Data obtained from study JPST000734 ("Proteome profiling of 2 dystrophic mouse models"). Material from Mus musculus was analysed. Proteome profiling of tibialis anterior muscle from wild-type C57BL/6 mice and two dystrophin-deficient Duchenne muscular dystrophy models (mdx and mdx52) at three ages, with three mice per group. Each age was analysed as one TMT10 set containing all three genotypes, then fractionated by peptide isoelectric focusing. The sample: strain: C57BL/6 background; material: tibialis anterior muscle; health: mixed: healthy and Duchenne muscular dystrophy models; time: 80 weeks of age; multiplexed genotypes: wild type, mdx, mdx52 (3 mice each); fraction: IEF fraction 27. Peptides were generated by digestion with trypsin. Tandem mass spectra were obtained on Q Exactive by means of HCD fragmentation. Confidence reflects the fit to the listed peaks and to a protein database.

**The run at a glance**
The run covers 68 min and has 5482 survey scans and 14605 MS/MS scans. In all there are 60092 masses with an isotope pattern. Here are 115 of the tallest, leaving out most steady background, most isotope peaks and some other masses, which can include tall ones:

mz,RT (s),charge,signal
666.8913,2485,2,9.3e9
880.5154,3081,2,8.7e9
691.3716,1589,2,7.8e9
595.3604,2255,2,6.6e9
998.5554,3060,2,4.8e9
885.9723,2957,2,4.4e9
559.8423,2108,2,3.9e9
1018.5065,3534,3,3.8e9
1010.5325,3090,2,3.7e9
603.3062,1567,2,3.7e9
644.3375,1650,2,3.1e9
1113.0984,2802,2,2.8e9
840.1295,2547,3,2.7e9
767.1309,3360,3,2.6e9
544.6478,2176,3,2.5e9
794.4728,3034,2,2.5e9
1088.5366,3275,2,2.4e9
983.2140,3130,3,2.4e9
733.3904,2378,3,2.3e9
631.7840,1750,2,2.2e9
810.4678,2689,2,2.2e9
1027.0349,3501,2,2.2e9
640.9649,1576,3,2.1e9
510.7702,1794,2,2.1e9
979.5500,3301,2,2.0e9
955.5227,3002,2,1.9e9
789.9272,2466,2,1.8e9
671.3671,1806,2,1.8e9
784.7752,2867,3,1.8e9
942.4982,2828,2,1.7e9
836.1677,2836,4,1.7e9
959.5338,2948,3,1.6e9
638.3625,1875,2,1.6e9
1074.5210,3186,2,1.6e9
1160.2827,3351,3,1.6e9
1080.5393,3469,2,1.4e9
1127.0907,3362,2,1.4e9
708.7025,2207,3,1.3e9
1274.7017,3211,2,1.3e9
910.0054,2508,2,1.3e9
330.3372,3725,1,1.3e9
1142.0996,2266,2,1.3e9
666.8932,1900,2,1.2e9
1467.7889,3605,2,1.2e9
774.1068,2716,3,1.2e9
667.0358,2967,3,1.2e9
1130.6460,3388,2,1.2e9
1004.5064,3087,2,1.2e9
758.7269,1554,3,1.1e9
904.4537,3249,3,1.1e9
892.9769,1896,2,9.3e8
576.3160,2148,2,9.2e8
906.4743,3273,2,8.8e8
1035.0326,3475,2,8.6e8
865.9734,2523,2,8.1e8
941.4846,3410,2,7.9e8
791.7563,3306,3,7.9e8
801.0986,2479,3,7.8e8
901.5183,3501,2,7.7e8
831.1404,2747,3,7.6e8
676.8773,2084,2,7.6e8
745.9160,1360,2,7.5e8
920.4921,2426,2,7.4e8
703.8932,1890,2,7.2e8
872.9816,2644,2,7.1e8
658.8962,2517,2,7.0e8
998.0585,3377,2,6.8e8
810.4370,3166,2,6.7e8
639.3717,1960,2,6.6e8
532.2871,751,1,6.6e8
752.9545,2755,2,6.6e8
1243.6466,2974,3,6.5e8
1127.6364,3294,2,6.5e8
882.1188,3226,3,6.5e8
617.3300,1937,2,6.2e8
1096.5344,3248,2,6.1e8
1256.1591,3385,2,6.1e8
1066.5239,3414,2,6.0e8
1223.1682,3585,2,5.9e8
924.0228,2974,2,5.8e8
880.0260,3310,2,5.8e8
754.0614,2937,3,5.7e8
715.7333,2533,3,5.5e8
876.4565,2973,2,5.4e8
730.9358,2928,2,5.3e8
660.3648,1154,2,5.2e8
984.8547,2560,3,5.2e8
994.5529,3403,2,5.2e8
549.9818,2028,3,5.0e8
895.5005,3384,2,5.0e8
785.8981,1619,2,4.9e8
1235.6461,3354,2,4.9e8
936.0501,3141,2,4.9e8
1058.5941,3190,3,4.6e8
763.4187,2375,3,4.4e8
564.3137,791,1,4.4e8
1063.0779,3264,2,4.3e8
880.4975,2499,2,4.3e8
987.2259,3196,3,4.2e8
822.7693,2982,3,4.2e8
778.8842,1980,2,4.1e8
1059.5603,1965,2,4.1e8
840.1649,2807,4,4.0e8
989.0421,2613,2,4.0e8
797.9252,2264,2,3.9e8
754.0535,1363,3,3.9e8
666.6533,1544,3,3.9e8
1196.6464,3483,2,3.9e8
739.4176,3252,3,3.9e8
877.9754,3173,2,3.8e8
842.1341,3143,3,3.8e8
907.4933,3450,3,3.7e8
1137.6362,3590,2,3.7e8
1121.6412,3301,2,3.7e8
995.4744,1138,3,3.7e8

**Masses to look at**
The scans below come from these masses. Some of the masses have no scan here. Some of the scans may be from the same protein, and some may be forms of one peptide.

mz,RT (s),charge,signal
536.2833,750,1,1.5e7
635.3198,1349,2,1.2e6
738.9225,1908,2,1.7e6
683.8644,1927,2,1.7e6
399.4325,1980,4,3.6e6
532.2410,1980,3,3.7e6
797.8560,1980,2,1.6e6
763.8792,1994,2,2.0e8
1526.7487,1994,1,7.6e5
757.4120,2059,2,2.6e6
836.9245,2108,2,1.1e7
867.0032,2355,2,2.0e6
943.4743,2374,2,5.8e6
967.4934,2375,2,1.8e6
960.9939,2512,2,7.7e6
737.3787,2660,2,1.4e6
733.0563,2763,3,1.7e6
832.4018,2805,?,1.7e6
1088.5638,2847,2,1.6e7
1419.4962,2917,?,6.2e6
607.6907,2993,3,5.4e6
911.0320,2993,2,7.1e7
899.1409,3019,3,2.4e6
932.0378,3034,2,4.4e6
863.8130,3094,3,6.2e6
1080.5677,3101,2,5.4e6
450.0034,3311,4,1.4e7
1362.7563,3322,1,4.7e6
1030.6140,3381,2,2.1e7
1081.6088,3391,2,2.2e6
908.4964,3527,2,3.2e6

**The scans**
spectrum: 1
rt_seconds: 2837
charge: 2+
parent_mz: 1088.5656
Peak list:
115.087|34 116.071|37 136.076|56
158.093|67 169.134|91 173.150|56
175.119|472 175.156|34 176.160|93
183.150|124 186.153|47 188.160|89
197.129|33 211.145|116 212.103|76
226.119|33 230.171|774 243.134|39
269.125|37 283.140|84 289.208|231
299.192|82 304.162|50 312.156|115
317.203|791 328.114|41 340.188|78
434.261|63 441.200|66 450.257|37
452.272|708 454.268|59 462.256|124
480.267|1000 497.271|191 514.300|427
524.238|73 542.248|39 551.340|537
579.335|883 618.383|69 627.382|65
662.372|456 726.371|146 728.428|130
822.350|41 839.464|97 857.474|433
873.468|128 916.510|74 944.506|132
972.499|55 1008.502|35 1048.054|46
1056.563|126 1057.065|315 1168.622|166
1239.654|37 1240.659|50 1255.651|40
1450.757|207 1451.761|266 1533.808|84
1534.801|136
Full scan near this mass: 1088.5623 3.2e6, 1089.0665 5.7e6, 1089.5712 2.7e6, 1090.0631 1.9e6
Peak annotations:
  175.119 y1 +R
  304.162 y2 +E
  514.300 y4 +PL
  627.382 y5 +I
  728.428 y6 +T
  857.474 y7 +E
  972.499 y8 +D
  1168.622 y10 +PV
  1239.654 y11 +A
  1450.757 y13 +PN
  317.203 b1 +[TMT6plex]-S
  480.267 b2 +Y
  579.335 b3 +V
  726.371 b4 +M[Oxidation]
  1008.502 b7 +PNA
  158.093 y1-NH3
  497.271 y4-NH3
  839.464 y7-H2O
  462.256 b2-H2O
  662.372 b4-CH4SO
  873.468 b6-CH4SO
  944.506 b7-CH4SO
  1255.651 b10-CH4SO
  289.208 a1
  452.272 a2
  551.340 a3
  1056.563 p-CH4SO 2+
  169.134 PV-CO internal
  183.150 IP-CO internal
  197.129 PV internal
  211.145 IP internal
  212.103 PN internal
  243.134 LE internal
  283.140 PNA internal
  312.156 PVD internal
  340.188 PLE internal
  441.200 PVDE internal
  542.248 PVDET internal
  136.076 immonium Y
  230.171 whole tag
  1057.065 p-CH4SO 2+ 13C
  1240.659 y11 13C
  1451.761 y13 13C
Putative peptide: [TMT6plex]-SYVM[Oxidation]PNAPVDETIPLER - 99%
From: Endonuclease G, mitochondrial (Endog, O08600)

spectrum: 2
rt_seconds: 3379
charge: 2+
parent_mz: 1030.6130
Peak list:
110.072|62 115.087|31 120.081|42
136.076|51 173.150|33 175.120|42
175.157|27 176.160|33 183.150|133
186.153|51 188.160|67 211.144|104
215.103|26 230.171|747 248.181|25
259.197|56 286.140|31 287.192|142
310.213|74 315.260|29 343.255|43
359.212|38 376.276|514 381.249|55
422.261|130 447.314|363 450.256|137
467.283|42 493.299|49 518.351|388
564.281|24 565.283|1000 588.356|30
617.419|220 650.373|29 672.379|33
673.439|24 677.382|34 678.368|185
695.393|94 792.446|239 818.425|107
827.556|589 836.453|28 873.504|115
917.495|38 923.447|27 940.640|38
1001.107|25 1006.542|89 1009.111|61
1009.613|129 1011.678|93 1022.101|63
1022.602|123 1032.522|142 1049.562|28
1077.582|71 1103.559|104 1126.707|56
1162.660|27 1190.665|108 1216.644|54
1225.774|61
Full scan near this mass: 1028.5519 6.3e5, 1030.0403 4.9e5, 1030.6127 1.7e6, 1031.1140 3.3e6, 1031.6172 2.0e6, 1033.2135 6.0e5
Peak annotations:
  376.276 y1 +K[TMT6plex]
  447.314 y2 +A
  518.351 y3 +A
  617.419 y4 +V
  827.556 y6 +PI
  940.640 y7 +I
  1011.678 y8 +A
  1126.707 y9 +D
  287.192 b1 +[TMT6plex]-G
  450.256 b2 +Y
  565.283 b3 +D
  678.368 b4 +L
  259.197 a1
  422.261 a2
  650.373 a4
  183.150 IP-CO internal
  211.144 IP internal
  310.213 PIV internal
  381.249 PIVA internal
  136.076 immonium Y
  230.171 whole tag
Putative peptide: [TMT6plex]-GYDLRPDAIPIVAAK[TMT6plex] as its M+3 isotope - 90%
From: Nebulin (Neb, A0A571BF58)

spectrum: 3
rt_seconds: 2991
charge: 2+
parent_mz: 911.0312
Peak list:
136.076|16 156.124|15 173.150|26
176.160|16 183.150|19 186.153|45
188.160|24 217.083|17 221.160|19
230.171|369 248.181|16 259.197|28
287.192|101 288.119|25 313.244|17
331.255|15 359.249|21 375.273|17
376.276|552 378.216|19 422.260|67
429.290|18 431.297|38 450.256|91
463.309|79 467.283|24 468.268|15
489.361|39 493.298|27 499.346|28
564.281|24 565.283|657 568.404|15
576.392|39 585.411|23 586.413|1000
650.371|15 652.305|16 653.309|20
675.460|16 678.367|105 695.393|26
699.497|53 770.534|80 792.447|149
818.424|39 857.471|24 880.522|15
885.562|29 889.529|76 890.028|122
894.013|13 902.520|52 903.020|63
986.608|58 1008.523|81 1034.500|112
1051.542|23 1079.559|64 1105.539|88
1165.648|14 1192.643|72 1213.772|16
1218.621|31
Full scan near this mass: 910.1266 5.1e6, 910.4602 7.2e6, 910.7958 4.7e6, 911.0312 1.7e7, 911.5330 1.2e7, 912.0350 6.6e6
Peak annotations:
  376.276 y1 +K[TMT6plex]
  489.361 y2 +I
  586.413 y3 +P
  699.497 y4 +I
  770.534 y5 +A
  885.562 y6 +D
  986.608 y7 +T
  287.192 b1 +[TMT6plex]-G
  450.256 b2 +Y
  565.283 b3 +D
  678.367 b4 +L
  359.249 y1-NH3
  568.404 y3-H2O
  818.424 b5-NH3
  1034.500 b7-NH3
  1105.539 b8-NH3
  1218.621 b9-NH3
  259.197 a1
  422.260 a2
  650.371 a4
  902.520 p-NH3 2+
  217.083 TD internal
  288.119 TDA internal
  136.076 immonium Y
  230.171 whole tag
  903.020 p-NH3 2+ 13C
Putative peptide: [TMT6plex]-GYDLR[Deamidated]TDAIPIK[TMT6plex] - 85%
From: Nebulin (Neb, A0A571BF58)

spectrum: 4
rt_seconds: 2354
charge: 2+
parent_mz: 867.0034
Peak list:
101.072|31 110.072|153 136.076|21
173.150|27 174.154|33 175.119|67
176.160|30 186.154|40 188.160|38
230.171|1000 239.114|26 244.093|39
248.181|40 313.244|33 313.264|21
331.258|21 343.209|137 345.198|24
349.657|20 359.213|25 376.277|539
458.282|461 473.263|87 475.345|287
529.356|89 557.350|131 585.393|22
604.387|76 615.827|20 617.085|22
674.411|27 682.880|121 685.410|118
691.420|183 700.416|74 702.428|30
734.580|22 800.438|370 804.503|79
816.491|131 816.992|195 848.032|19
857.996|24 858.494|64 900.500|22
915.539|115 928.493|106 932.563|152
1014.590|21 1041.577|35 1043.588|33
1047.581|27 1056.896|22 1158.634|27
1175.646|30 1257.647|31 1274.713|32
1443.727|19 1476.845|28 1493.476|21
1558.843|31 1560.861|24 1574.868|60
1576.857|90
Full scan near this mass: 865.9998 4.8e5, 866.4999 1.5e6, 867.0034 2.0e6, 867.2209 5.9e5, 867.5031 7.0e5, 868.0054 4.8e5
Peak annotations:
  376.277 y1 +K[TMT6plex]
  475.345 y2 +V
  604.387 y3 +E
  691.420 y4 +S
  804.503 y5 +L
  932.563 y6 +Q
  1047.581 y7 +D
  1175.646 y8 +Q
  1274.713 y9 +V
  458.282 b1 +[TMT6plex]-K[Succinyl]
  557.350 b2 +V
  685.410 b3 +Q
  800.438 b4 +D
  928.493 b5 +Q
  1041.577 b6 +L
  1257.647 b8 +SE
  915.539 y6-NH3
  529.356 a2
  900.500 a5
  244.093 QD internal
  101.072 immonium Q
  230.171 whole tag
Putative peptide: [TMT6plex]-K[Succinyl]VQDQLSEVK[TMT6plex] as its M+1 isotope - 90%
From: Nebulin (Neb, A0A571BF58)

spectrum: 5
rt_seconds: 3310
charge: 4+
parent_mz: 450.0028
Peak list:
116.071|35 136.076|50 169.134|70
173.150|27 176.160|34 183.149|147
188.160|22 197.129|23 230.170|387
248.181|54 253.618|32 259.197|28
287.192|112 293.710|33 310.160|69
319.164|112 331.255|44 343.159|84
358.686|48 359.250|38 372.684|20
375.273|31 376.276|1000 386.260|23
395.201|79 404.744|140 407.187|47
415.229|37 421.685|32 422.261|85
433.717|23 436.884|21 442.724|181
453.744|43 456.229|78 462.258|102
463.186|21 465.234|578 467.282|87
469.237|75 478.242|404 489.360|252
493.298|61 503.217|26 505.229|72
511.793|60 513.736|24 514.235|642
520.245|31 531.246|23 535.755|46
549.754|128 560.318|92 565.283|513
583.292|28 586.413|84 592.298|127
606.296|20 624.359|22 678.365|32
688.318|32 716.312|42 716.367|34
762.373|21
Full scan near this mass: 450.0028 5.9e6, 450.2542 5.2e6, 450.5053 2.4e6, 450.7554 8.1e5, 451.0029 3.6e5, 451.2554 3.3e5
Peak annotations:
  376.276 y1 +K[TMT6plex]
  489.360 y2 +I
  586.413 y3 +P
  293.710 y3 2+
  462.258 y6 2+ +D[Cation:Ca]AI
  511.793 y7 2+ +V
  560.318 y8 2+ +P
  287.192 b1 +[TMT6plex]-G
  565.283 b3 +YD
  678.365 b4 +L
  359.250 y1-NH3
  453.744 y6-NH3 2+
  259.197 a1
  422.261 a2
  463.186 LPVD[Cation:Ca] internal
  136.076 immonium Y
  230.170 whole tag
Putative peptide: [TMT6plex]-GYDLPVDAIPIK[TMT6plex] with a calcium ion in place of two protons (+37.947 Da); the site is not settled - 90%
From: Nebulin (Neb, A0A571BF58)

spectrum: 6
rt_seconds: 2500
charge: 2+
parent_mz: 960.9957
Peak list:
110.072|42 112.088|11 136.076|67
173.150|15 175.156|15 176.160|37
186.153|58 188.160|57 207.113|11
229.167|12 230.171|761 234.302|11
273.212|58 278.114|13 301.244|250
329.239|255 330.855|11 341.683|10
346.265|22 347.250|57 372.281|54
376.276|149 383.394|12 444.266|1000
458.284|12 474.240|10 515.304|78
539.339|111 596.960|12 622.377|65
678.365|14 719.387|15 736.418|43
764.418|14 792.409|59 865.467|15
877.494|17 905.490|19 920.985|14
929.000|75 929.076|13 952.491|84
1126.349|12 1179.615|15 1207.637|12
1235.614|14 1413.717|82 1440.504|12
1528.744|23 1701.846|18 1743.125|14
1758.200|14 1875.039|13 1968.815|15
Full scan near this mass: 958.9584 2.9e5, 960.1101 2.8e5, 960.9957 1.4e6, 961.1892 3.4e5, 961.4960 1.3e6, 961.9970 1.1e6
Peak annotations:
  376.276 y1 +K[TMT6plex]
  539.339 y2 +Y
  329.239 b1 +[TMT6plex]-V
  444.266 b2 +N[Deamidated]
  515.304 b3 +A
  678.365 b4 +Y
  792.409 b5 +N
  905.490 b6 +I
  1235.614 b9 +SEN
  622.377 y3-CH4SO
  736.418 y4-CH4SO
  865.467 y5-CH4SO
  952.491 y6-CH4SO
  1179.615 y8-CH4SO
  1413.717 y10-CH4SO
  1528.744 y11-CH4SO
  301.244 a1
  764.418 a5
  877.494 a6
  929.000 p-CH4SO 2+
  278.114 YN internal
  136.076 immonium Y
  230.171 whole tag
Putative peptide: [TMT6plex]-VN[Deamidated]AYNISENM[Oxidation]YK[TMT6plex] - 99%
From: Nebulin (Neb, A0A571BF58)

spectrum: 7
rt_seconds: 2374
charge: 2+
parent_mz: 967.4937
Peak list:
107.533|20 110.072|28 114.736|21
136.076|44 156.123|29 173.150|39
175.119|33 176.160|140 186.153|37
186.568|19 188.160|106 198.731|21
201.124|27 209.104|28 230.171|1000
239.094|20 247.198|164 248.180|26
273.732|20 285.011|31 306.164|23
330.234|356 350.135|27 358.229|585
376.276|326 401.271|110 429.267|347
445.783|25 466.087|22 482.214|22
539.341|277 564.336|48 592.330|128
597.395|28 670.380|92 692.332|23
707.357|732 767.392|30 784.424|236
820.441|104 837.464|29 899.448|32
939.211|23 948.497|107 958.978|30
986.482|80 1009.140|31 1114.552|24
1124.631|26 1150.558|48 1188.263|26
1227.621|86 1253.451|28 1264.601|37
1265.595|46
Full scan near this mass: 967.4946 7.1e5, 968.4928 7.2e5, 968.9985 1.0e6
Peak annotations:
  376.276 y1 +K[TMT6plex]
  539.341 y2 +Y
  670.380 y3 +M
  784.424 y4 +N
  899.448 y5 +D
  986.482 y6 +S
  1227.621 y8 +LQ
  358.229 b1 +[TMT6plex]-Q
  429.267 b2 +A
  592.330 b3 +Y
  707.357 b4 +D
  820.441 b5 +L
  948.497 b6 +Q
  1150.558 b8 +SD
  1264.601 b9 +N
  767.392 y4-NH3
  330.234 a1
  401.271 a2
  564.336 a3
  958.978 p-NH3 2+
  350.135 AYD internal
  136.076 immonium Y
  230.171 whole tag
  1265.595 b9 13C
Putative peptide: [TMT6plex]-QAYDLQSDNMYK[TMT6plex] - 99%
From: Nebulin (Neb, A0A571BF58)

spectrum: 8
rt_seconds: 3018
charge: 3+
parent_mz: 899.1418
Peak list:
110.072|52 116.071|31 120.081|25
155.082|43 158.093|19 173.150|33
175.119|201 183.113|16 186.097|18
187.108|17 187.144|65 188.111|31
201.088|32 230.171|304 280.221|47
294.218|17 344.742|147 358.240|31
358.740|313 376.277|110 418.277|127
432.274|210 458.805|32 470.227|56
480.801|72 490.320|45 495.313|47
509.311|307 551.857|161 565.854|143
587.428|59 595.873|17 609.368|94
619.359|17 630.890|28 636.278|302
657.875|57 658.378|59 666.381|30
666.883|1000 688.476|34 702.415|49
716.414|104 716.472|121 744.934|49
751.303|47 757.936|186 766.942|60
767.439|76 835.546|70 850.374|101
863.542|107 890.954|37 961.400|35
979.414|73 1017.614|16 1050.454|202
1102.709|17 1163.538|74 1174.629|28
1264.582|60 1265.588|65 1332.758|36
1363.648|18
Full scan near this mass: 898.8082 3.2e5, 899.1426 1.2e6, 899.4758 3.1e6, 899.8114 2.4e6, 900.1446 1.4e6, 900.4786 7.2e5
Peak annotations:
  175.119 y1 +R
  636.278 y5
  751.303 y6 +D
  850.374 y7 +V
  979.414 y8 +E
  1050.454 y9 +A
  1163.538 y10 +I
  1264.582 y11 +T
  1363.648 y12 +V
  587.428 b1 +[TMT6plex]-K[TMT6plex]
  294.218 b1 2+
  716.472 b2 +E
  358.740 b2 2+
  863.542 b3 +F
  432.274 b3 2+
  480.801 b4 2+ +P
  1017.614 b5 +G
  509.311 b5 2+
  565.854 b6 2+ +L
  609.368 b7 2+ +S
  1332.758 b8 +D
  666.883 b8 2+
  716.414 b9 2+ +V
  766.942 b10 2+ +T
  158.093 y1-NH3
  961.400 y8-H2O
  657.875 b8-H2O 2+
  757.936 b10-H2O 2+
  688.476 a2
  835.546 a3
  155.082 PG internal
  201.088 AE internal
  470.227 PGLSD internal
  120.081 immonium F
  230.171 whole tag
  658.378 b8-H2O 2+ 13C
  767.439 b10 2+ 13C
  1265.588 y11 13C
Putative peptide: [TMT6plex]-K[TMT6plex]EFPGLSDVTIAEVDC[Carbamidomethyl]TAER - 99%
From: Thioredoxin domain-containing protein 5 (Txndc5, Q91W90)

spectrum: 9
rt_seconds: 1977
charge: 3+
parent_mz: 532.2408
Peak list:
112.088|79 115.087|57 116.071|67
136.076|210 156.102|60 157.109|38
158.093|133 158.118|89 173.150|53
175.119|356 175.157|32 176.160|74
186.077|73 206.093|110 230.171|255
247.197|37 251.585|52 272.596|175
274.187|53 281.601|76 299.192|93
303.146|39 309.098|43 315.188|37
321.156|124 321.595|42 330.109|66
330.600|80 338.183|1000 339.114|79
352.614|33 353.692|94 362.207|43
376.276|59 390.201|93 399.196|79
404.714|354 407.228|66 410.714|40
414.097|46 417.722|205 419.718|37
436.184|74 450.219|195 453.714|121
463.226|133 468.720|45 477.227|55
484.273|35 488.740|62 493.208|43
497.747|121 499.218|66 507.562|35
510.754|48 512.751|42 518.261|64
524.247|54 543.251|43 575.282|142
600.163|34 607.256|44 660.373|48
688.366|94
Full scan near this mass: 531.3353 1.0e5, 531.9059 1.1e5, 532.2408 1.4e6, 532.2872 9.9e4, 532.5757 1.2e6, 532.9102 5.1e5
Peak annotations:
  175.119 y1 +R
  338.183 y2 +Y
  524.247 y4 +AD
  339.114 y5 2+ +D[Cation:Ca]
  390.201 b1 +[TMT6plex]-C[Carbamidomethyl]
  518.261 b2 +Q
  157.109 y1-H2O
  158.093 y1-NH3
  321.156 y2-NH3
  436.184 y3-NH3
  330.109 y5-H2O 2+
  330.600 y5-NH3 2+
  362.207 a1
  112.088 immonium R-NH3
  136.076 immonium Y
  230.171 whole tag
Putative peptide: [TMT6plex]-C[Carbamidomethyl]QTLVSDADYR and a calcium ion in place of two protons (+37.947 Da), position not fixed by the fragments - 90%
From: Nebulin (Neb, A0A571BF58)

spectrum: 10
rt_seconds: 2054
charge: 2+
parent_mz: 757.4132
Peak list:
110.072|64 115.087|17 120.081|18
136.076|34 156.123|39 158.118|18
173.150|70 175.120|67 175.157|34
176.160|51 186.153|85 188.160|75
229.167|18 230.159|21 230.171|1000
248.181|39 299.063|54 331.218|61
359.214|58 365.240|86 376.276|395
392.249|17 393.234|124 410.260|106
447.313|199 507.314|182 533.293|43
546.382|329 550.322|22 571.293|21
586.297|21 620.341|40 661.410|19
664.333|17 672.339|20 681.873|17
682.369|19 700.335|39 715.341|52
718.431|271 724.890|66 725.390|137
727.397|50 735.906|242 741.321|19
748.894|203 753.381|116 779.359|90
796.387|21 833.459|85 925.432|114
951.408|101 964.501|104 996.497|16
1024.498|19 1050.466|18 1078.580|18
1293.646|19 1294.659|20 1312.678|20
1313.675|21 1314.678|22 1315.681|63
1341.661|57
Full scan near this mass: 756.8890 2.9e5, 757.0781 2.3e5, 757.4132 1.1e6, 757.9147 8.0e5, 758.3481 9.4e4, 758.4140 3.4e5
Peak annotations:
  376.276 y1 +K[TMT6plex]
  447.313 y2 +A
  546.382 y3 +V
  661.410 y4 +D
  718.431 y5 +G
  833.459 y6 +D
  964.501 y7 +M
  393.234 b1 +[TMT6plex]-Y
  365.240 a1
  136.076 immonium Y
  230.171 whole tag
Putative peptide: [TMT6plex]-YRMDGDVAK[TMT6plex] as its M+1 isotope - 90%
From: Nebulin (Neb, A0A571BF58)

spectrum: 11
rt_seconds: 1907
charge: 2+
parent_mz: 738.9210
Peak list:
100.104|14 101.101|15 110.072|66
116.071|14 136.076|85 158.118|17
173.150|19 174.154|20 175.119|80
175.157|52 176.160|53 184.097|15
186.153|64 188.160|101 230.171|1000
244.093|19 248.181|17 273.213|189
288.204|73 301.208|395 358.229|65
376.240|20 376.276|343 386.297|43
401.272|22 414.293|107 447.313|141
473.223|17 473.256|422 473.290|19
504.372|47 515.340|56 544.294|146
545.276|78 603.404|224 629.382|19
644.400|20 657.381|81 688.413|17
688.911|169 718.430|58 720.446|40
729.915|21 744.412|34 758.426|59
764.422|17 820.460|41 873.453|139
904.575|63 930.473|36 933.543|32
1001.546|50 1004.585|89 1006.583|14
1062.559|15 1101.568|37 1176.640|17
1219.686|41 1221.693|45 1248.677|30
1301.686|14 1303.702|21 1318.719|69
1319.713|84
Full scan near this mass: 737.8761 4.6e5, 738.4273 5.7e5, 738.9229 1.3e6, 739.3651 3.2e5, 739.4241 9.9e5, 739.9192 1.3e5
Peak annotations:
  376.276 y1 +K[TMT6plex]
  820.460 y4 +SEK[Succinyl]
  933.543 y5 +L
  1004.585 y6 +A
  1176.640 y8 +GD
  301.208 b1 +[TMT6plex]-A
  358.229 b2 +G
  473.256 b3 +D
  544.294 b4 +A
  657.381 b5 +L
  744.412 b6 +S
  873.453 b7 +E
  1101.568 b8 +K[Succinyl]
  273.213 a1
  629.382 a5
  729.915 p-H2O 2+
  244.093 GDA internal
  230.171 whole tag
Putative peptide: [TMT6plex]-AGDALSEK[Succinyl]K[TMT6plex] - 90%
From: Nebulin (Neb, A0A571BF58)

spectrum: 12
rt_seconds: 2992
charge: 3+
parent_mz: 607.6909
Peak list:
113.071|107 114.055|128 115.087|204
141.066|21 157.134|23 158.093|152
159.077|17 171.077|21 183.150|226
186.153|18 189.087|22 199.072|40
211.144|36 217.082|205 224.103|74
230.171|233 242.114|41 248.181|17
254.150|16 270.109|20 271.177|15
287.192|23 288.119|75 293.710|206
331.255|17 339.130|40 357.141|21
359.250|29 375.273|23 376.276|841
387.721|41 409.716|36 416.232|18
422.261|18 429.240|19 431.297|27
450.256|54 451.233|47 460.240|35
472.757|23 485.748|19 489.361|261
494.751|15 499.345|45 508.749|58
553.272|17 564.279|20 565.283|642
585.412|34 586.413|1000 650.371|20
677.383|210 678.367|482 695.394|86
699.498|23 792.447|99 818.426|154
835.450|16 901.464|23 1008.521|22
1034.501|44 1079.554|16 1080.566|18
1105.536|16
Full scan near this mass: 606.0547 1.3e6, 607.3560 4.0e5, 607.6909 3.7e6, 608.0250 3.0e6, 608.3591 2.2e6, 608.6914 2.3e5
Same neutral mass as scan 3, at another charge and at about the same time. The peaks in common include scan 3's b1, b2, b3, b4, y1, y2, y3 and y4.
Peak annotations:
  376.276 y1 +K[TMT6plex]
  489.361 y2 +I
  586.413 y3 +P
  293.710 y3 2+
  699.498 y4 +I
  287.192 b1 +[TMT6plex]-G
  450.256 b2 +Y
  565.283 b3 +D
  678.367 b4 +L
  835.450 b5 +R[Deamidated]
  359.250 y1-NH3
  818.426 b5-NH3
  409.716 b5-NH3 2+
  460.240 b6-NH3 2+
  1034.501 b7-NH3
  1105.536 b8-NH3
  553.272 b8-NH3 2+
  422.261 a2
  650.371 a4
  183.150 IP-CO internal
  189.087 TD-CO internal
  199.072 TD-H2O internal
  211.144 IP internal
  217.082 TD internal
  270.109 TDA-H2O internal
  271.177 LR[Deamidated] internal
  288.119 TDA internal
  230.171 whole tag
Putative peptide: [TMT6plex]-GYDLR[Deamidated]TDAIPIK[TMT6plex] - 90%
From: Nebulin (Neb, A0A571BF58)

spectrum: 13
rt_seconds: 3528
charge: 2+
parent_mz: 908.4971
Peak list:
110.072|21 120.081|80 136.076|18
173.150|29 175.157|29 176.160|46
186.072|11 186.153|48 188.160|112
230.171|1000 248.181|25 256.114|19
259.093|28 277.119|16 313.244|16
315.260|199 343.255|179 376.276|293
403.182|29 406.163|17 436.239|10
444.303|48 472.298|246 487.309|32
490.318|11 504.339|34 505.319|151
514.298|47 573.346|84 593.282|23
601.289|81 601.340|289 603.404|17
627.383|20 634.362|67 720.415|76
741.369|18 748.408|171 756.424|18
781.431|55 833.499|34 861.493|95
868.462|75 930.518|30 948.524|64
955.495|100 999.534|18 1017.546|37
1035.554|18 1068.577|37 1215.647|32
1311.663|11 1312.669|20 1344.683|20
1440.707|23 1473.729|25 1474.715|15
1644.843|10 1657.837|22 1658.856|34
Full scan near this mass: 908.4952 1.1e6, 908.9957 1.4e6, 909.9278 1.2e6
Peak annotations:
  376.276 y1 +K[TMT6plex]
  505.319 y2 +E
  634.362 y3 +E
  781.431 y4 +F
  868.462 y5 +S
  955.495 y6 +S
  1068.577 y7 +L
  1215.647 y8 +F
  1344.683 y9 +E
  1473.729 y10 +E
  343.255 b1 +[TMT6plex]-I
  472.298 b2 +E
  601.340 b3 +E
  748.408 b4 +F
  861.493 b5 +L
  948.524 b6 +S
  1035.554 b7 +S
  1311.663 b9 +FE
  1440.707 b10 +E
  487.309 y2-H2O
  930.518 b6-H2O
  1017.546 b7-H2O
  315.260 a1
  444.303 a2
  573.346 a3
  720.415 a4
  833.499 a5
  259.093 EE internal
  277.119 EF internal
  406.163 EEF internal
  120.081 immonium F
  230.171 whole tag
Putative peptide: [TMT6plex]-IEEFLSSFEEK[TMT6plex] - 99%
From: Nardilysin (Nrdc, Q8BHG1)

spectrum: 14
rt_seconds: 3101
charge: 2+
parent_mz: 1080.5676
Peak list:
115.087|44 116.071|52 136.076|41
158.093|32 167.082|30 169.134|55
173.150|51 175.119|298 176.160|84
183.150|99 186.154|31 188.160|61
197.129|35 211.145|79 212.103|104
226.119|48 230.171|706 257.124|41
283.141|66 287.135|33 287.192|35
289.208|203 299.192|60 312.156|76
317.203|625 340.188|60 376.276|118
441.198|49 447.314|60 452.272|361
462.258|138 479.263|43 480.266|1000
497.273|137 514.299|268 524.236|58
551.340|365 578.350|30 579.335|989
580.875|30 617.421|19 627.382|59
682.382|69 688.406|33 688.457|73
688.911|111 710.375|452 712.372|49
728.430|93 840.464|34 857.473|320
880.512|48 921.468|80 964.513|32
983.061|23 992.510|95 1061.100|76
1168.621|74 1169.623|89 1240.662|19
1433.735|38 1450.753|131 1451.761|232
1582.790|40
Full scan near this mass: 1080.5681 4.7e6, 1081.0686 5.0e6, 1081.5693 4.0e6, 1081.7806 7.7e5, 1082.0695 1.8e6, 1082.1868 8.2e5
Relative to scan 1, this peptide measures about 16.00 Da lighter. The peaks in common include scan 1's b3, y1, y4, y5, y6, y7, y10 and y13. Shifted by that mass: that scan's b4 to 710.375, b7 to 992.510.
Peak annotations:
  175.119 y1 +R
  514.299 y4 +PLE
  627.382 y5 +I
  728.430 y6 +T
  857.473 y7 +E
  1168.621 y10 +PVD
  1450.753 y13 +PNA
  317.203 b1 +[TMT6plex]-S
  480.266 b2 +Y
  579.335 b3 +V
  710.375 b4 +M
  921.468 b6 +PN
  992.510 b7 +A
  158.093 y1-NH3
  287.135 y2-NH3
  497.273 y4-NH3
  1433.735 y13-NH3
  462.258 b2-H2O
  289.208 a1
  452.272 a2
  551.340 a3
  682.382 a4
  964.513 a7
  169.134 PV-CO internal
  183.150 IP-CO internal
  197.129 PV internal
  211.145 IP internal
  212.103 PN internal
  283.141 PNA internal
  312.156 PVD internal
  340.188 PLE internal
  441.198 PVDE internal
  479.263 PNAPV internal
  136.076 immonium Y
  230.171 whole tag
  1169.623 y10 13C
Putative peptide: [TMT6plex]-SYVMPNAPVDETIPLER - 99%
From: Endonuclease G, mitochondrial (Endog, O08600)

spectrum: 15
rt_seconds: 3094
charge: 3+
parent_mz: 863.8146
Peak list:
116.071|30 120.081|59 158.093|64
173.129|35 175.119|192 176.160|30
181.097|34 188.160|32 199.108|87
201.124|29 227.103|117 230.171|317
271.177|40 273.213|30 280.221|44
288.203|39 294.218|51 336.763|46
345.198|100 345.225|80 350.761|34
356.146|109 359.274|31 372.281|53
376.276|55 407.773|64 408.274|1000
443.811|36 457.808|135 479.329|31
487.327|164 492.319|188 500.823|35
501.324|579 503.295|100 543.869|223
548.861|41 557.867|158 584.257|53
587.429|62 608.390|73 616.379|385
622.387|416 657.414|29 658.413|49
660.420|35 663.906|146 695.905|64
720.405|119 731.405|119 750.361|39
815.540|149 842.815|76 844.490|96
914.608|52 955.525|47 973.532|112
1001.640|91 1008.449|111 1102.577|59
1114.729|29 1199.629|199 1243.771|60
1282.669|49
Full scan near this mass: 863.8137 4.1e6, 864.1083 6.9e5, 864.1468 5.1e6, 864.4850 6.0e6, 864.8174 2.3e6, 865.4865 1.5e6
Peak annotations:
  175.119 y1 +R
  288.203 y2 +L
  503.295 y4 +SQ
  616.379 y5 +I
  731.405 y6 +D
  844.490 y7 +L
  973.532 y8 +E
  1102.577 y9 +E
  1199.629 y10 +P
  587.429 b1 +[TMT6plex]-K[TMT6plex]
  294.218 b1 2+
  350.761 b2 2+ +L
  815.540 b3 +D
  408.274 b3 2+
  914.608 b4 +V
  457.808 b4 2+
  1001.640 b5 +S
  501.324 b5 2+
  1114.729 b6 +I
  557.867 b6 2+
  1243.771 b7 +E
  622.387 b7 2+
  695.905 b8 2+ +M[Oxidation]
  158.093 y1-NH3
  271.177 y2-NH3
  955.525 y8-H2O
  1282.669 y11-CH4SO
  492.319 b5-H2O 2+
  548.861 b6-H2O 2+
  173.129 SI-CO internal
  199.108 PE-CO internal
  201.124 SI internal
  227.103 PE internal
  356.146 PEE internal
  584.257 PEELD internal
  230.171 whole tag
Putative peptide: [TMT6plex]-K[TMT6plex]LDVSIEM[Oxidation]PEELDISQLR - 99%
From: Ubiquitin carboxyl-terminal hydrolase 5 (Usp5, P56399)

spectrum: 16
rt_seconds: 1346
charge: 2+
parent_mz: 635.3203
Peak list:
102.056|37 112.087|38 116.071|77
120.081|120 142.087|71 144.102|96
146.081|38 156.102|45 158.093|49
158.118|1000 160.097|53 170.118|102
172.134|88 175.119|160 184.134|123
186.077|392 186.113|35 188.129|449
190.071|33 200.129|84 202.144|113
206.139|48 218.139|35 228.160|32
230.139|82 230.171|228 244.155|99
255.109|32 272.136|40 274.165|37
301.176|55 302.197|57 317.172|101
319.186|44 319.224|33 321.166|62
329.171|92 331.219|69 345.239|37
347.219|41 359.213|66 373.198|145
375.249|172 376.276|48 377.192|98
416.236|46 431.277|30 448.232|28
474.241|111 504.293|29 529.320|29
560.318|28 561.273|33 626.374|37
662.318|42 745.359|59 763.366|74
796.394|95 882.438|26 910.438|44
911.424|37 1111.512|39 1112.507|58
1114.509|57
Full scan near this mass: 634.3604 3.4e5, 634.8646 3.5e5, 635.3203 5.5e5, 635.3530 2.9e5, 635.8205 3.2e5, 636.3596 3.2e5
Peak annotations:
  175.119 y1 +R
  796.394 y7
  911.424 y8 +D
  359.213 b1 +[TMT6plex]-E
  474.241 b2 +D
  561.273 b3 +S
  662.318 b4 +T
  763.366 b5 +T
  910.438 b6 +F
  158.093 y1-NH3
  272.136 y2-NH3
  745.359 b5-H2O
  331.219 a1
  882.438 a6
  102.056 immonium E
  112.087 immonium R-NH3
  120.081 immonium F
  230.171 whole tag
Putative peptide: [TMT6plex]-EDSTTFANR - 99%
From: LIM domain only 7 (Lmo7, A0AAQ4VMW3)

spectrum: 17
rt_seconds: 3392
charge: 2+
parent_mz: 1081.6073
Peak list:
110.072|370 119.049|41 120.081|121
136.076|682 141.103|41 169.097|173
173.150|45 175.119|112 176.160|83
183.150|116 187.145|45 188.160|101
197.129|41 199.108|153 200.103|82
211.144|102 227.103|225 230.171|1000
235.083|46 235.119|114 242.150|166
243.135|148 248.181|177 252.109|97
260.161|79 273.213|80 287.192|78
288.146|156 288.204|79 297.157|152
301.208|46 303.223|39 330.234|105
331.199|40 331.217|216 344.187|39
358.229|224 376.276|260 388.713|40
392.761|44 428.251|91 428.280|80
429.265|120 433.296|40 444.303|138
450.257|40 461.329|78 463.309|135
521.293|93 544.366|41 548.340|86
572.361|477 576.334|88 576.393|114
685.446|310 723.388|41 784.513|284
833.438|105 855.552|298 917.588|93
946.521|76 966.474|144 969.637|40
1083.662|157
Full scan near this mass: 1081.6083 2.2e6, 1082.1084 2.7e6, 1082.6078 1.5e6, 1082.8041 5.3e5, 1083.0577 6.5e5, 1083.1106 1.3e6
Peak annotations:
  260.161 y2 +QL
  331.199 y3 +A
  428.251 y4 +P
  331.217 b1 +[TMT6plex]-T
  444.303 b2 +L
  572.361 b3 +Q
  685.446 b4 +L
  784.513 b5 +V
  855.552 b6 +A
  1083.662 b8 +LD
  242.150 y2-H2O
  243.135 y2-NH3
  303.223 a1
  544.366 a3
  297.157 PAQ internal
  110.072 immonium H
  230.171 whole tag
Putative peptide: [TMT6plex]-TLQLVALDADTINHPAQL - 99%
From: Voltage-dependent L-type calcium channel subunit beta-1 (Cacnb1, Q8R3Z5)

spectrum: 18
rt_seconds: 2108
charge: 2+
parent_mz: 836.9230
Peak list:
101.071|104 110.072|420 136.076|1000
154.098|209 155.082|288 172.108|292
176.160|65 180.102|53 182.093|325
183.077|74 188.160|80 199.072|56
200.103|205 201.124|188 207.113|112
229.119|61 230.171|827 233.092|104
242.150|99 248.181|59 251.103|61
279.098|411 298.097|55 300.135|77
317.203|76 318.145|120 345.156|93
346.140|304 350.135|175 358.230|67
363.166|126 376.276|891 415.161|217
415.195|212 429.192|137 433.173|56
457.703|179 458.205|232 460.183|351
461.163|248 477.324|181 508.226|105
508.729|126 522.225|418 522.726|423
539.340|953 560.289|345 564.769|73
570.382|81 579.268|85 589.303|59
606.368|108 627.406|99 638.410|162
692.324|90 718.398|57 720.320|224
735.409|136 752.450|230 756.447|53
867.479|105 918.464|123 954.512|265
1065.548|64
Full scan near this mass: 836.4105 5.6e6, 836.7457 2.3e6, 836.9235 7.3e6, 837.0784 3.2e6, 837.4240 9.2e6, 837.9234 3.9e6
Peak annotations:
  376.276 y1 +K[TMT6plex]
  539.340 y2 +Y
  638.410 y3 +V
  752.450 y4 +N
  867.479 y5 +D
  954.512 y6 +S
  200.103 b2 +QA
  363.166 b3 +Y
  1065.548 y7-NH3
  182.093 b2-H2O
  183.077 b2-NH3
  345.156 b3-H2O
  346.140 b3-NH3
  460.183 b4-H2O
  461.163 b4-NH3
  101.071 a1
  172.108 a2
  201.124 DL-CO internal
  229.119 DL internal
  242.150 LQ internal
  251.103 YD-CO internal
  279.098 YD internal
  350.135 AYD internal
  136.076 immonium Y
  230.171 whole tag
Putative peptide: QAYDLQSDNVYK[TMT6plex] - 99%
From: Nebulin (Neb, A0A571BF58)

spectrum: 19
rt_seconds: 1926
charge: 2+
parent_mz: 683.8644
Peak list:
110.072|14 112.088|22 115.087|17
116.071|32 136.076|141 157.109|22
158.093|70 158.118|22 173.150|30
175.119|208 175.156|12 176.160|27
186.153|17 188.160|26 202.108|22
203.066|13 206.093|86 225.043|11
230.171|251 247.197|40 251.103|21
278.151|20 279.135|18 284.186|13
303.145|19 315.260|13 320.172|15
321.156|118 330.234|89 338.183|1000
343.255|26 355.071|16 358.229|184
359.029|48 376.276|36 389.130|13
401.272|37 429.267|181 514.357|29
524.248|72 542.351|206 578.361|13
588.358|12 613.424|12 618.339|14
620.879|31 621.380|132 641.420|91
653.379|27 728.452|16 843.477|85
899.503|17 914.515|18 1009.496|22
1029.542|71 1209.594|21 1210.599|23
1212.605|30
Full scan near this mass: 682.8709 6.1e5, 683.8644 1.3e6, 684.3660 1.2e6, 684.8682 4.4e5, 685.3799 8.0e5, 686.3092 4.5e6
Peak annotations:
  175.119 y1 +R
  338.183 y2 +Y
  524.248 y4 +AD
  1009.496 y9
  358.229 b1 +[TMT6plex]-Q
  429.267 b2 +A
  542.351 b3 +L
  641.420 b4 +V
  728.452 b5 +S
  843.477 b6 +D
  914.515 b7 +A
  1029.542 b8 +D
  157.109 y1-H2O
  158.093 y1-NH3
  320.172 y2-H2O
  321.156 y2-NH3
  330.234 a1
  401.272 a2
  514.357 a3
  613.424 a4
  203.066 SD internal
  389.130 SDAD internal
  112.088 immonium R-NH3
  136.076 immonium Y
  230.171 whole tag
Putative peptide: [TMT6plex]-QALVSDADYR - 99%
From: Nebulin (Neb, A0A571BF58)

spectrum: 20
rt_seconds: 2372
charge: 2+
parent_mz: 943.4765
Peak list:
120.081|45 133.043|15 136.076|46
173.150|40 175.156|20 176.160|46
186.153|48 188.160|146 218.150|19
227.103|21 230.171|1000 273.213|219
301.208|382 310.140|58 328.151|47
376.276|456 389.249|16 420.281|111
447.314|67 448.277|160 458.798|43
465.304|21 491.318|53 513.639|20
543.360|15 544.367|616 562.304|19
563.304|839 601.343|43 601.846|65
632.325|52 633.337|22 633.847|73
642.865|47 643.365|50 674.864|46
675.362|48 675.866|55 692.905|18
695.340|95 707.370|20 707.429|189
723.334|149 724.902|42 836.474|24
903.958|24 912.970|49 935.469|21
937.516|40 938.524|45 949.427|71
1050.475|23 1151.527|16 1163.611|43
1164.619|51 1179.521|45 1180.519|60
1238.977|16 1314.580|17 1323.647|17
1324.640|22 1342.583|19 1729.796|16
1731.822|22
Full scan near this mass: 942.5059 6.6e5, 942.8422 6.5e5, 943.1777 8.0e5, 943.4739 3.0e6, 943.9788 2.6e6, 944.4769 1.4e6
Peak annotations:
  376.276 y1 +K[TMT6plex]
  447.314 y2 +A
  544.367 y3 +P
  707.429 y4 +Y
  836.474 y5 +E
  937.516 y6 +T
  1163.611 y8 +PE
  1323.647 y9 +C[Carbamidomethyl]
  301.208 b1 +[TMT6plex]-A
  448.277 b2 +F
  563.304 b3 +D
  723.334 b4 +C[Carbamidomethyl]
  949.427 b6 +PE
  1050.475 b7 +T
  1179.521 b8 +E
  1342.583 b9 +Y
  273.213 a1
  420.281 a2
  695.340 a4
  1151.527 a8
  227.103 PE internal
  310.140 PET-H2O internal
  328.151 PET internal
  120.081 immonium F
  133.043 immonium C(cam)
  136.076 immonium Y
  230.171 whole tag
  938.524 y6 13C
  1164.619 y8 13C
  1180.519 b8 13C
  1324.640 y9 13C
Putative peptide: [TMT6plex]-AFDC[Carbamidomethyl]PETEYPAK[TMT6plex] - 99%
From: Nardilysin (Nrdc, Q8BHG1)

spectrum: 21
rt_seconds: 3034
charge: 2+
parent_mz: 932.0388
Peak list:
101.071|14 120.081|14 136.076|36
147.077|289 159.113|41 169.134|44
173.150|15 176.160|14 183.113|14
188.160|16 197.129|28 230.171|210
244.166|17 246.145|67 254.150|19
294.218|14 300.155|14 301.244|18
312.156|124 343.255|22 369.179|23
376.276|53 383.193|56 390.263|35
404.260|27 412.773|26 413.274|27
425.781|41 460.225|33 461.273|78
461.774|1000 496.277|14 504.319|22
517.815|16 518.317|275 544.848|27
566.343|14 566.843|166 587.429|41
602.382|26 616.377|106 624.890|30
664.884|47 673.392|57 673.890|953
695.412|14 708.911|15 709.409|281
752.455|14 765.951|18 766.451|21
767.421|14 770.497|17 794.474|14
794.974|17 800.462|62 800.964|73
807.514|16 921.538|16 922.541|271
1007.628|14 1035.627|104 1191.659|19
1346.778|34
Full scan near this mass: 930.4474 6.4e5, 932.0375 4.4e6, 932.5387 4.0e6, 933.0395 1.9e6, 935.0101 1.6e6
Peak annotations:
  147.077 y1 +Q
  246.145 y2 +V
  587.429 b1 +[TMT6plex]-K[TMT6plex]
  807.514 b3 +GY
  922.541 b4 +D
  1035.627 b5 +L
  566.843 b6 2+ +P
  616.377 b7 2+ +V
  1346.778 b8 +D
  673.890 b8 2+
  709.409 b9 2+ +A
  765.951 b10 2+ +I
  664.884 b8-H2O 2+
  800.462 b11-H2O 2+
  1007.628 a5
  169.134 PV-CO internal
  197.129 PV internal
  300.155 DAI internal
  312.156 PVD internal
  383.193 PVDA internal
  496.277 PVDAI internal
  101.071 immonium Q
  136.076 immonium Y
  230.171 whole tag
  766.451 b10 2+ 13C
  800.964 b11-H2O 2+ 13C
Putative peptide: [TMT6plex]-K[TMT6plex]GYDLPVDAISVQ - 99%
From: Nebulin (Neb, A0A571BF58)

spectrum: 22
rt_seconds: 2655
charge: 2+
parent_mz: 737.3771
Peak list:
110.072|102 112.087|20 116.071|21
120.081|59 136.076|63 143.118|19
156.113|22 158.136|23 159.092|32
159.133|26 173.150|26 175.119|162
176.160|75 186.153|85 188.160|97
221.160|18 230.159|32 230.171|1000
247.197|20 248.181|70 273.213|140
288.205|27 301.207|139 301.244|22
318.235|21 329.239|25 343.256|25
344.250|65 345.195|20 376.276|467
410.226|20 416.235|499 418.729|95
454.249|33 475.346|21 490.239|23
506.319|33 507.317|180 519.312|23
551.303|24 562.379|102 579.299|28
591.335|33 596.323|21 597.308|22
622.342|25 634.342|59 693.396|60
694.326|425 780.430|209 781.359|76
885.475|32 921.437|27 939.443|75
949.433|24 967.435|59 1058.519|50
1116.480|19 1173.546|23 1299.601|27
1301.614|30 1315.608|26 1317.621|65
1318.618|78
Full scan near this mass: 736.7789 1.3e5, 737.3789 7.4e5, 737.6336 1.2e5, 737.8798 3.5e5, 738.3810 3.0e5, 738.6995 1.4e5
Peak annotations:
  376.276 y1 +K[TMT6plex]
  507.317 y2 +M
  693.396 y3 +W
  780.430 y4 +S
  1058.519 y6 +YN[Deamidated]
  1173.546 y7 +D
  301.207 b1 +[TMT6plex]-A
  416.235 b2 +D
  579.299 b3 +Y
  694.326 b4 +N[Deamidated]
  781.359 b5 +S
  967.435 b6 +W
  949.433 b6-H2O
  273.213 a1
  551.303 a3
  939.443 a6
  136.076 immonium Y
  159.092 immonium W
  230.171 whole tag
Putative peptide: [TMT6plex]-ADYN[Deamidated]SWMK[TMT6plex] - 99%
From: Nebulin (Neb, A0A571BF58)

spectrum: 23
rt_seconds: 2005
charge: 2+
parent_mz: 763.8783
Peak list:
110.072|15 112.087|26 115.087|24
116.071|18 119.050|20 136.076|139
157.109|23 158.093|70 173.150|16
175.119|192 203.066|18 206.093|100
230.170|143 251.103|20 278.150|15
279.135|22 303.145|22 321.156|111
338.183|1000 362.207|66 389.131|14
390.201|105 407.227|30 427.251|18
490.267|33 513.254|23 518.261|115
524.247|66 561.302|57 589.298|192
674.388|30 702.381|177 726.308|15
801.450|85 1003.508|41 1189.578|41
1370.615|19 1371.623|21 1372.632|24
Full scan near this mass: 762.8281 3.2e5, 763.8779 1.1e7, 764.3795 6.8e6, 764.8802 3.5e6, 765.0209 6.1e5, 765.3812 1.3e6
Against scan 19, this peptide measures about 160.03 Da heavier. The peaks in common include scan 19's y1, y2 and y4. Moved by the same mass: scan 19's b1 to 518.261 (b2 here), b2 to 589.298 (b3 here), b3 to 702.381 (b4 here), b4 to 801.450 (b5 here), b6 to 1003.508 (b7 here).
Peak annotations:
  175.119 y1 +R
  338.183 y2 +Y
  524.247 y4 +AD
  726.308 y6 +SD
  390.201 b1 +[TMT6plex]-C[Carbamidomethyl]
  518.261 b2 +Q
  589.298 b3 +A
  702.381 b4 +L
  801.450 b5 +V
  1003.508 b7 +SD
  1189.578 b9 +AD
  157.109 y1-H2O
  158.093 y1-NH3
  321.156 y2-NH3
  362.207 a1
  490.267 a2
  561.302 a3
  674.388 a4
  203.066 SD internal
  389.131 SDAD internal
  112.087 immonium R-NH3
  136.076 immonium Y
  230.170 whole tag
Putative peptide: [TMT6plex]-C[Carbamidomethyl]QALVSDADYR - 99%
From: Nebulin (Neb, A0A571BF58)

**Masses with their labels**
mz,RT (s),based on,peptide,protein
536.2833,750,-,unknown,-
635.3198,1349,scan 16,[TMT6plex]-EDSTTFANR,Lmo7
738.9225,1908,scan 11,[TMT6plex]-AGDALSEK[Succinyl]K[TMT6plex],Neb
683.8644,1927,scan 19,[TMT6plex]-QALVSDADYR,Neb
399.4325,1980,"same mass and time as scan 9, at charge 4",[TMT6plex]-C[Carbamidomethyl]QTLVSDADYR with a calcium ion in place of two protons (+37.947 Da); the site is not settled,Neb
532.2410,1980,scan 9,"[TMT6plex]-C[Carbamidomethyl]QTLVSDADYR, carrying a calcium ion in place of two protons (+37.947 Da) at an undetermined site",Neb
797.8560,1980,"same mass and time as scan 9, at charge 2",[TMT6plex]-C[Carbamidomethyl]QTLVSDADYR with a calcium ion in place of two protons (+37.947 Da); the site is not settled,Neb
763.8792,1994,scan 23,[TMT6plex]-C[Carbamidomethyl]QALVSDADYR,Neb
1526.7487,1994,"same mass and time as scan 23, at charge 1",[TMT6plex]-C[Carbamidomethyl]QALVSDADYR,Neb
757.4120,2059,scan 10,[TMT6plex]-YRMDGDVAK[TMT6plex] as its M+1 isotope,Neb
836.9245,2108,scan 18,QAYDLQSDNVYK[TMT6plex],Neb
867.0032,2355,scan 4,[TMT6plex]-K[Succinyl]VQDQLSEVK[TMT6plex] as its M+1 isotope,Neb
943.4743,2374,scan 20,[TMT6plex]-AFDC[Carbamidomethyl]PETEYPAK[TMT6plex],Nrdc
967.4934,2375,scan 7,[TMT6plex]-QAYDLQSDNMYK[TMT6plex],Neb
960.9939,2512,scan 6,[TMT6plex]-VN[Deamidated]AYNISENM[Oxidation]YK[TMT6plex],Neb
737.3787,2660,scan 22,[TMT6plex]-ADYN[Deamidated]SWMK[TMT6plex],Neb
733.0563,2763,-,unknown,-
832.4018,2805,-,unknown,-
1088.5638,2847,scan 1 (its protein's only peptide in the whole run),[TMT6plex]-SYVM[Oxidation]PNAPVDETIPLER,Endog (rests on one peptide)
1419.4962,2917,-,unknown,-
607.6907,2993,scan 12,[TMT6plex]-GYDLR[Deamidated]TDAIPIK[TMT6plex],Neb
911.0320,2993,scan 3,[TMT6plex]-GYDLR[Deamidated]TDAIPIK[TMT6plex],Neb
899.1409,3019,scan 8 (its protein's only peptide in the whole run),[TMT6plex]-K[TMT6plex]EFPGLSDVTIAEVDC[Carbamidomethyl]TAER,Txndc5 (rests on one peptide)
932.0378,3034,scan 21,[TMT6plex]-K[TMT6plex]GYDLPVDAISVQ,Neb
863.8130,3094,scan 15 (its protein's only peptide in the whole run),[TMT6plex]-K[TMT6plex]LDVSIEM[Oxidation]PEELDISQLR,Usp5 (rests on one peptide)
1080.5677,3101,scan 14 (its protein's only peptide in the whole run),[TMT6plex]-SYVMPNAPVDETIPLER,Endog (rests on one peptide)
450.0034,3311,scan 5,[TMT6plex]-GYDLPVDAIPIK[TMT6plex] + a calcium ion in place of two protons (+37.947 Da) (site open),Neb
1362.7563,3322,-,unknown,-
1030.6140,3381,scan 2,[TMT6plex]-GYDLRPDAIPIVAAK[TMT6plex] as its M+3 isotope,Neb
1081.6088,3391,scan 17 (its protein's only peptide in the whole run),[TMT6plex]-TLQLVALDADTINHPAQL,Cacnb1 (rests on one peptide)
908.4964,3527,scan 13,[TMT6plex]-IEEFLSSFEEK[TMT6plex],Nrdc

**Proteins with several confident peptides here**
- Scans 2, 3, 4, 5, 6, 7, 9, 10, 11, 12, 18, 19, 21, 22 and 23: 14 peptides of Nebulin (Neb, A0A571BF58). These scans cover residues 122-140, 945-952, 1037-1048, 1214-1222, 1546-1560, 2034-2045, 2277-2289, 2367-2377, 2521-2532, 2610-2620, 2640-2651 and 2883-2894 of its 7523 residues.
- Scans 13 and 20: 2 peptides of Nardilysin (Nrdc, Q8BHG1). These scans cover residues 682-693 and 1006-1016 of its 1161 residues.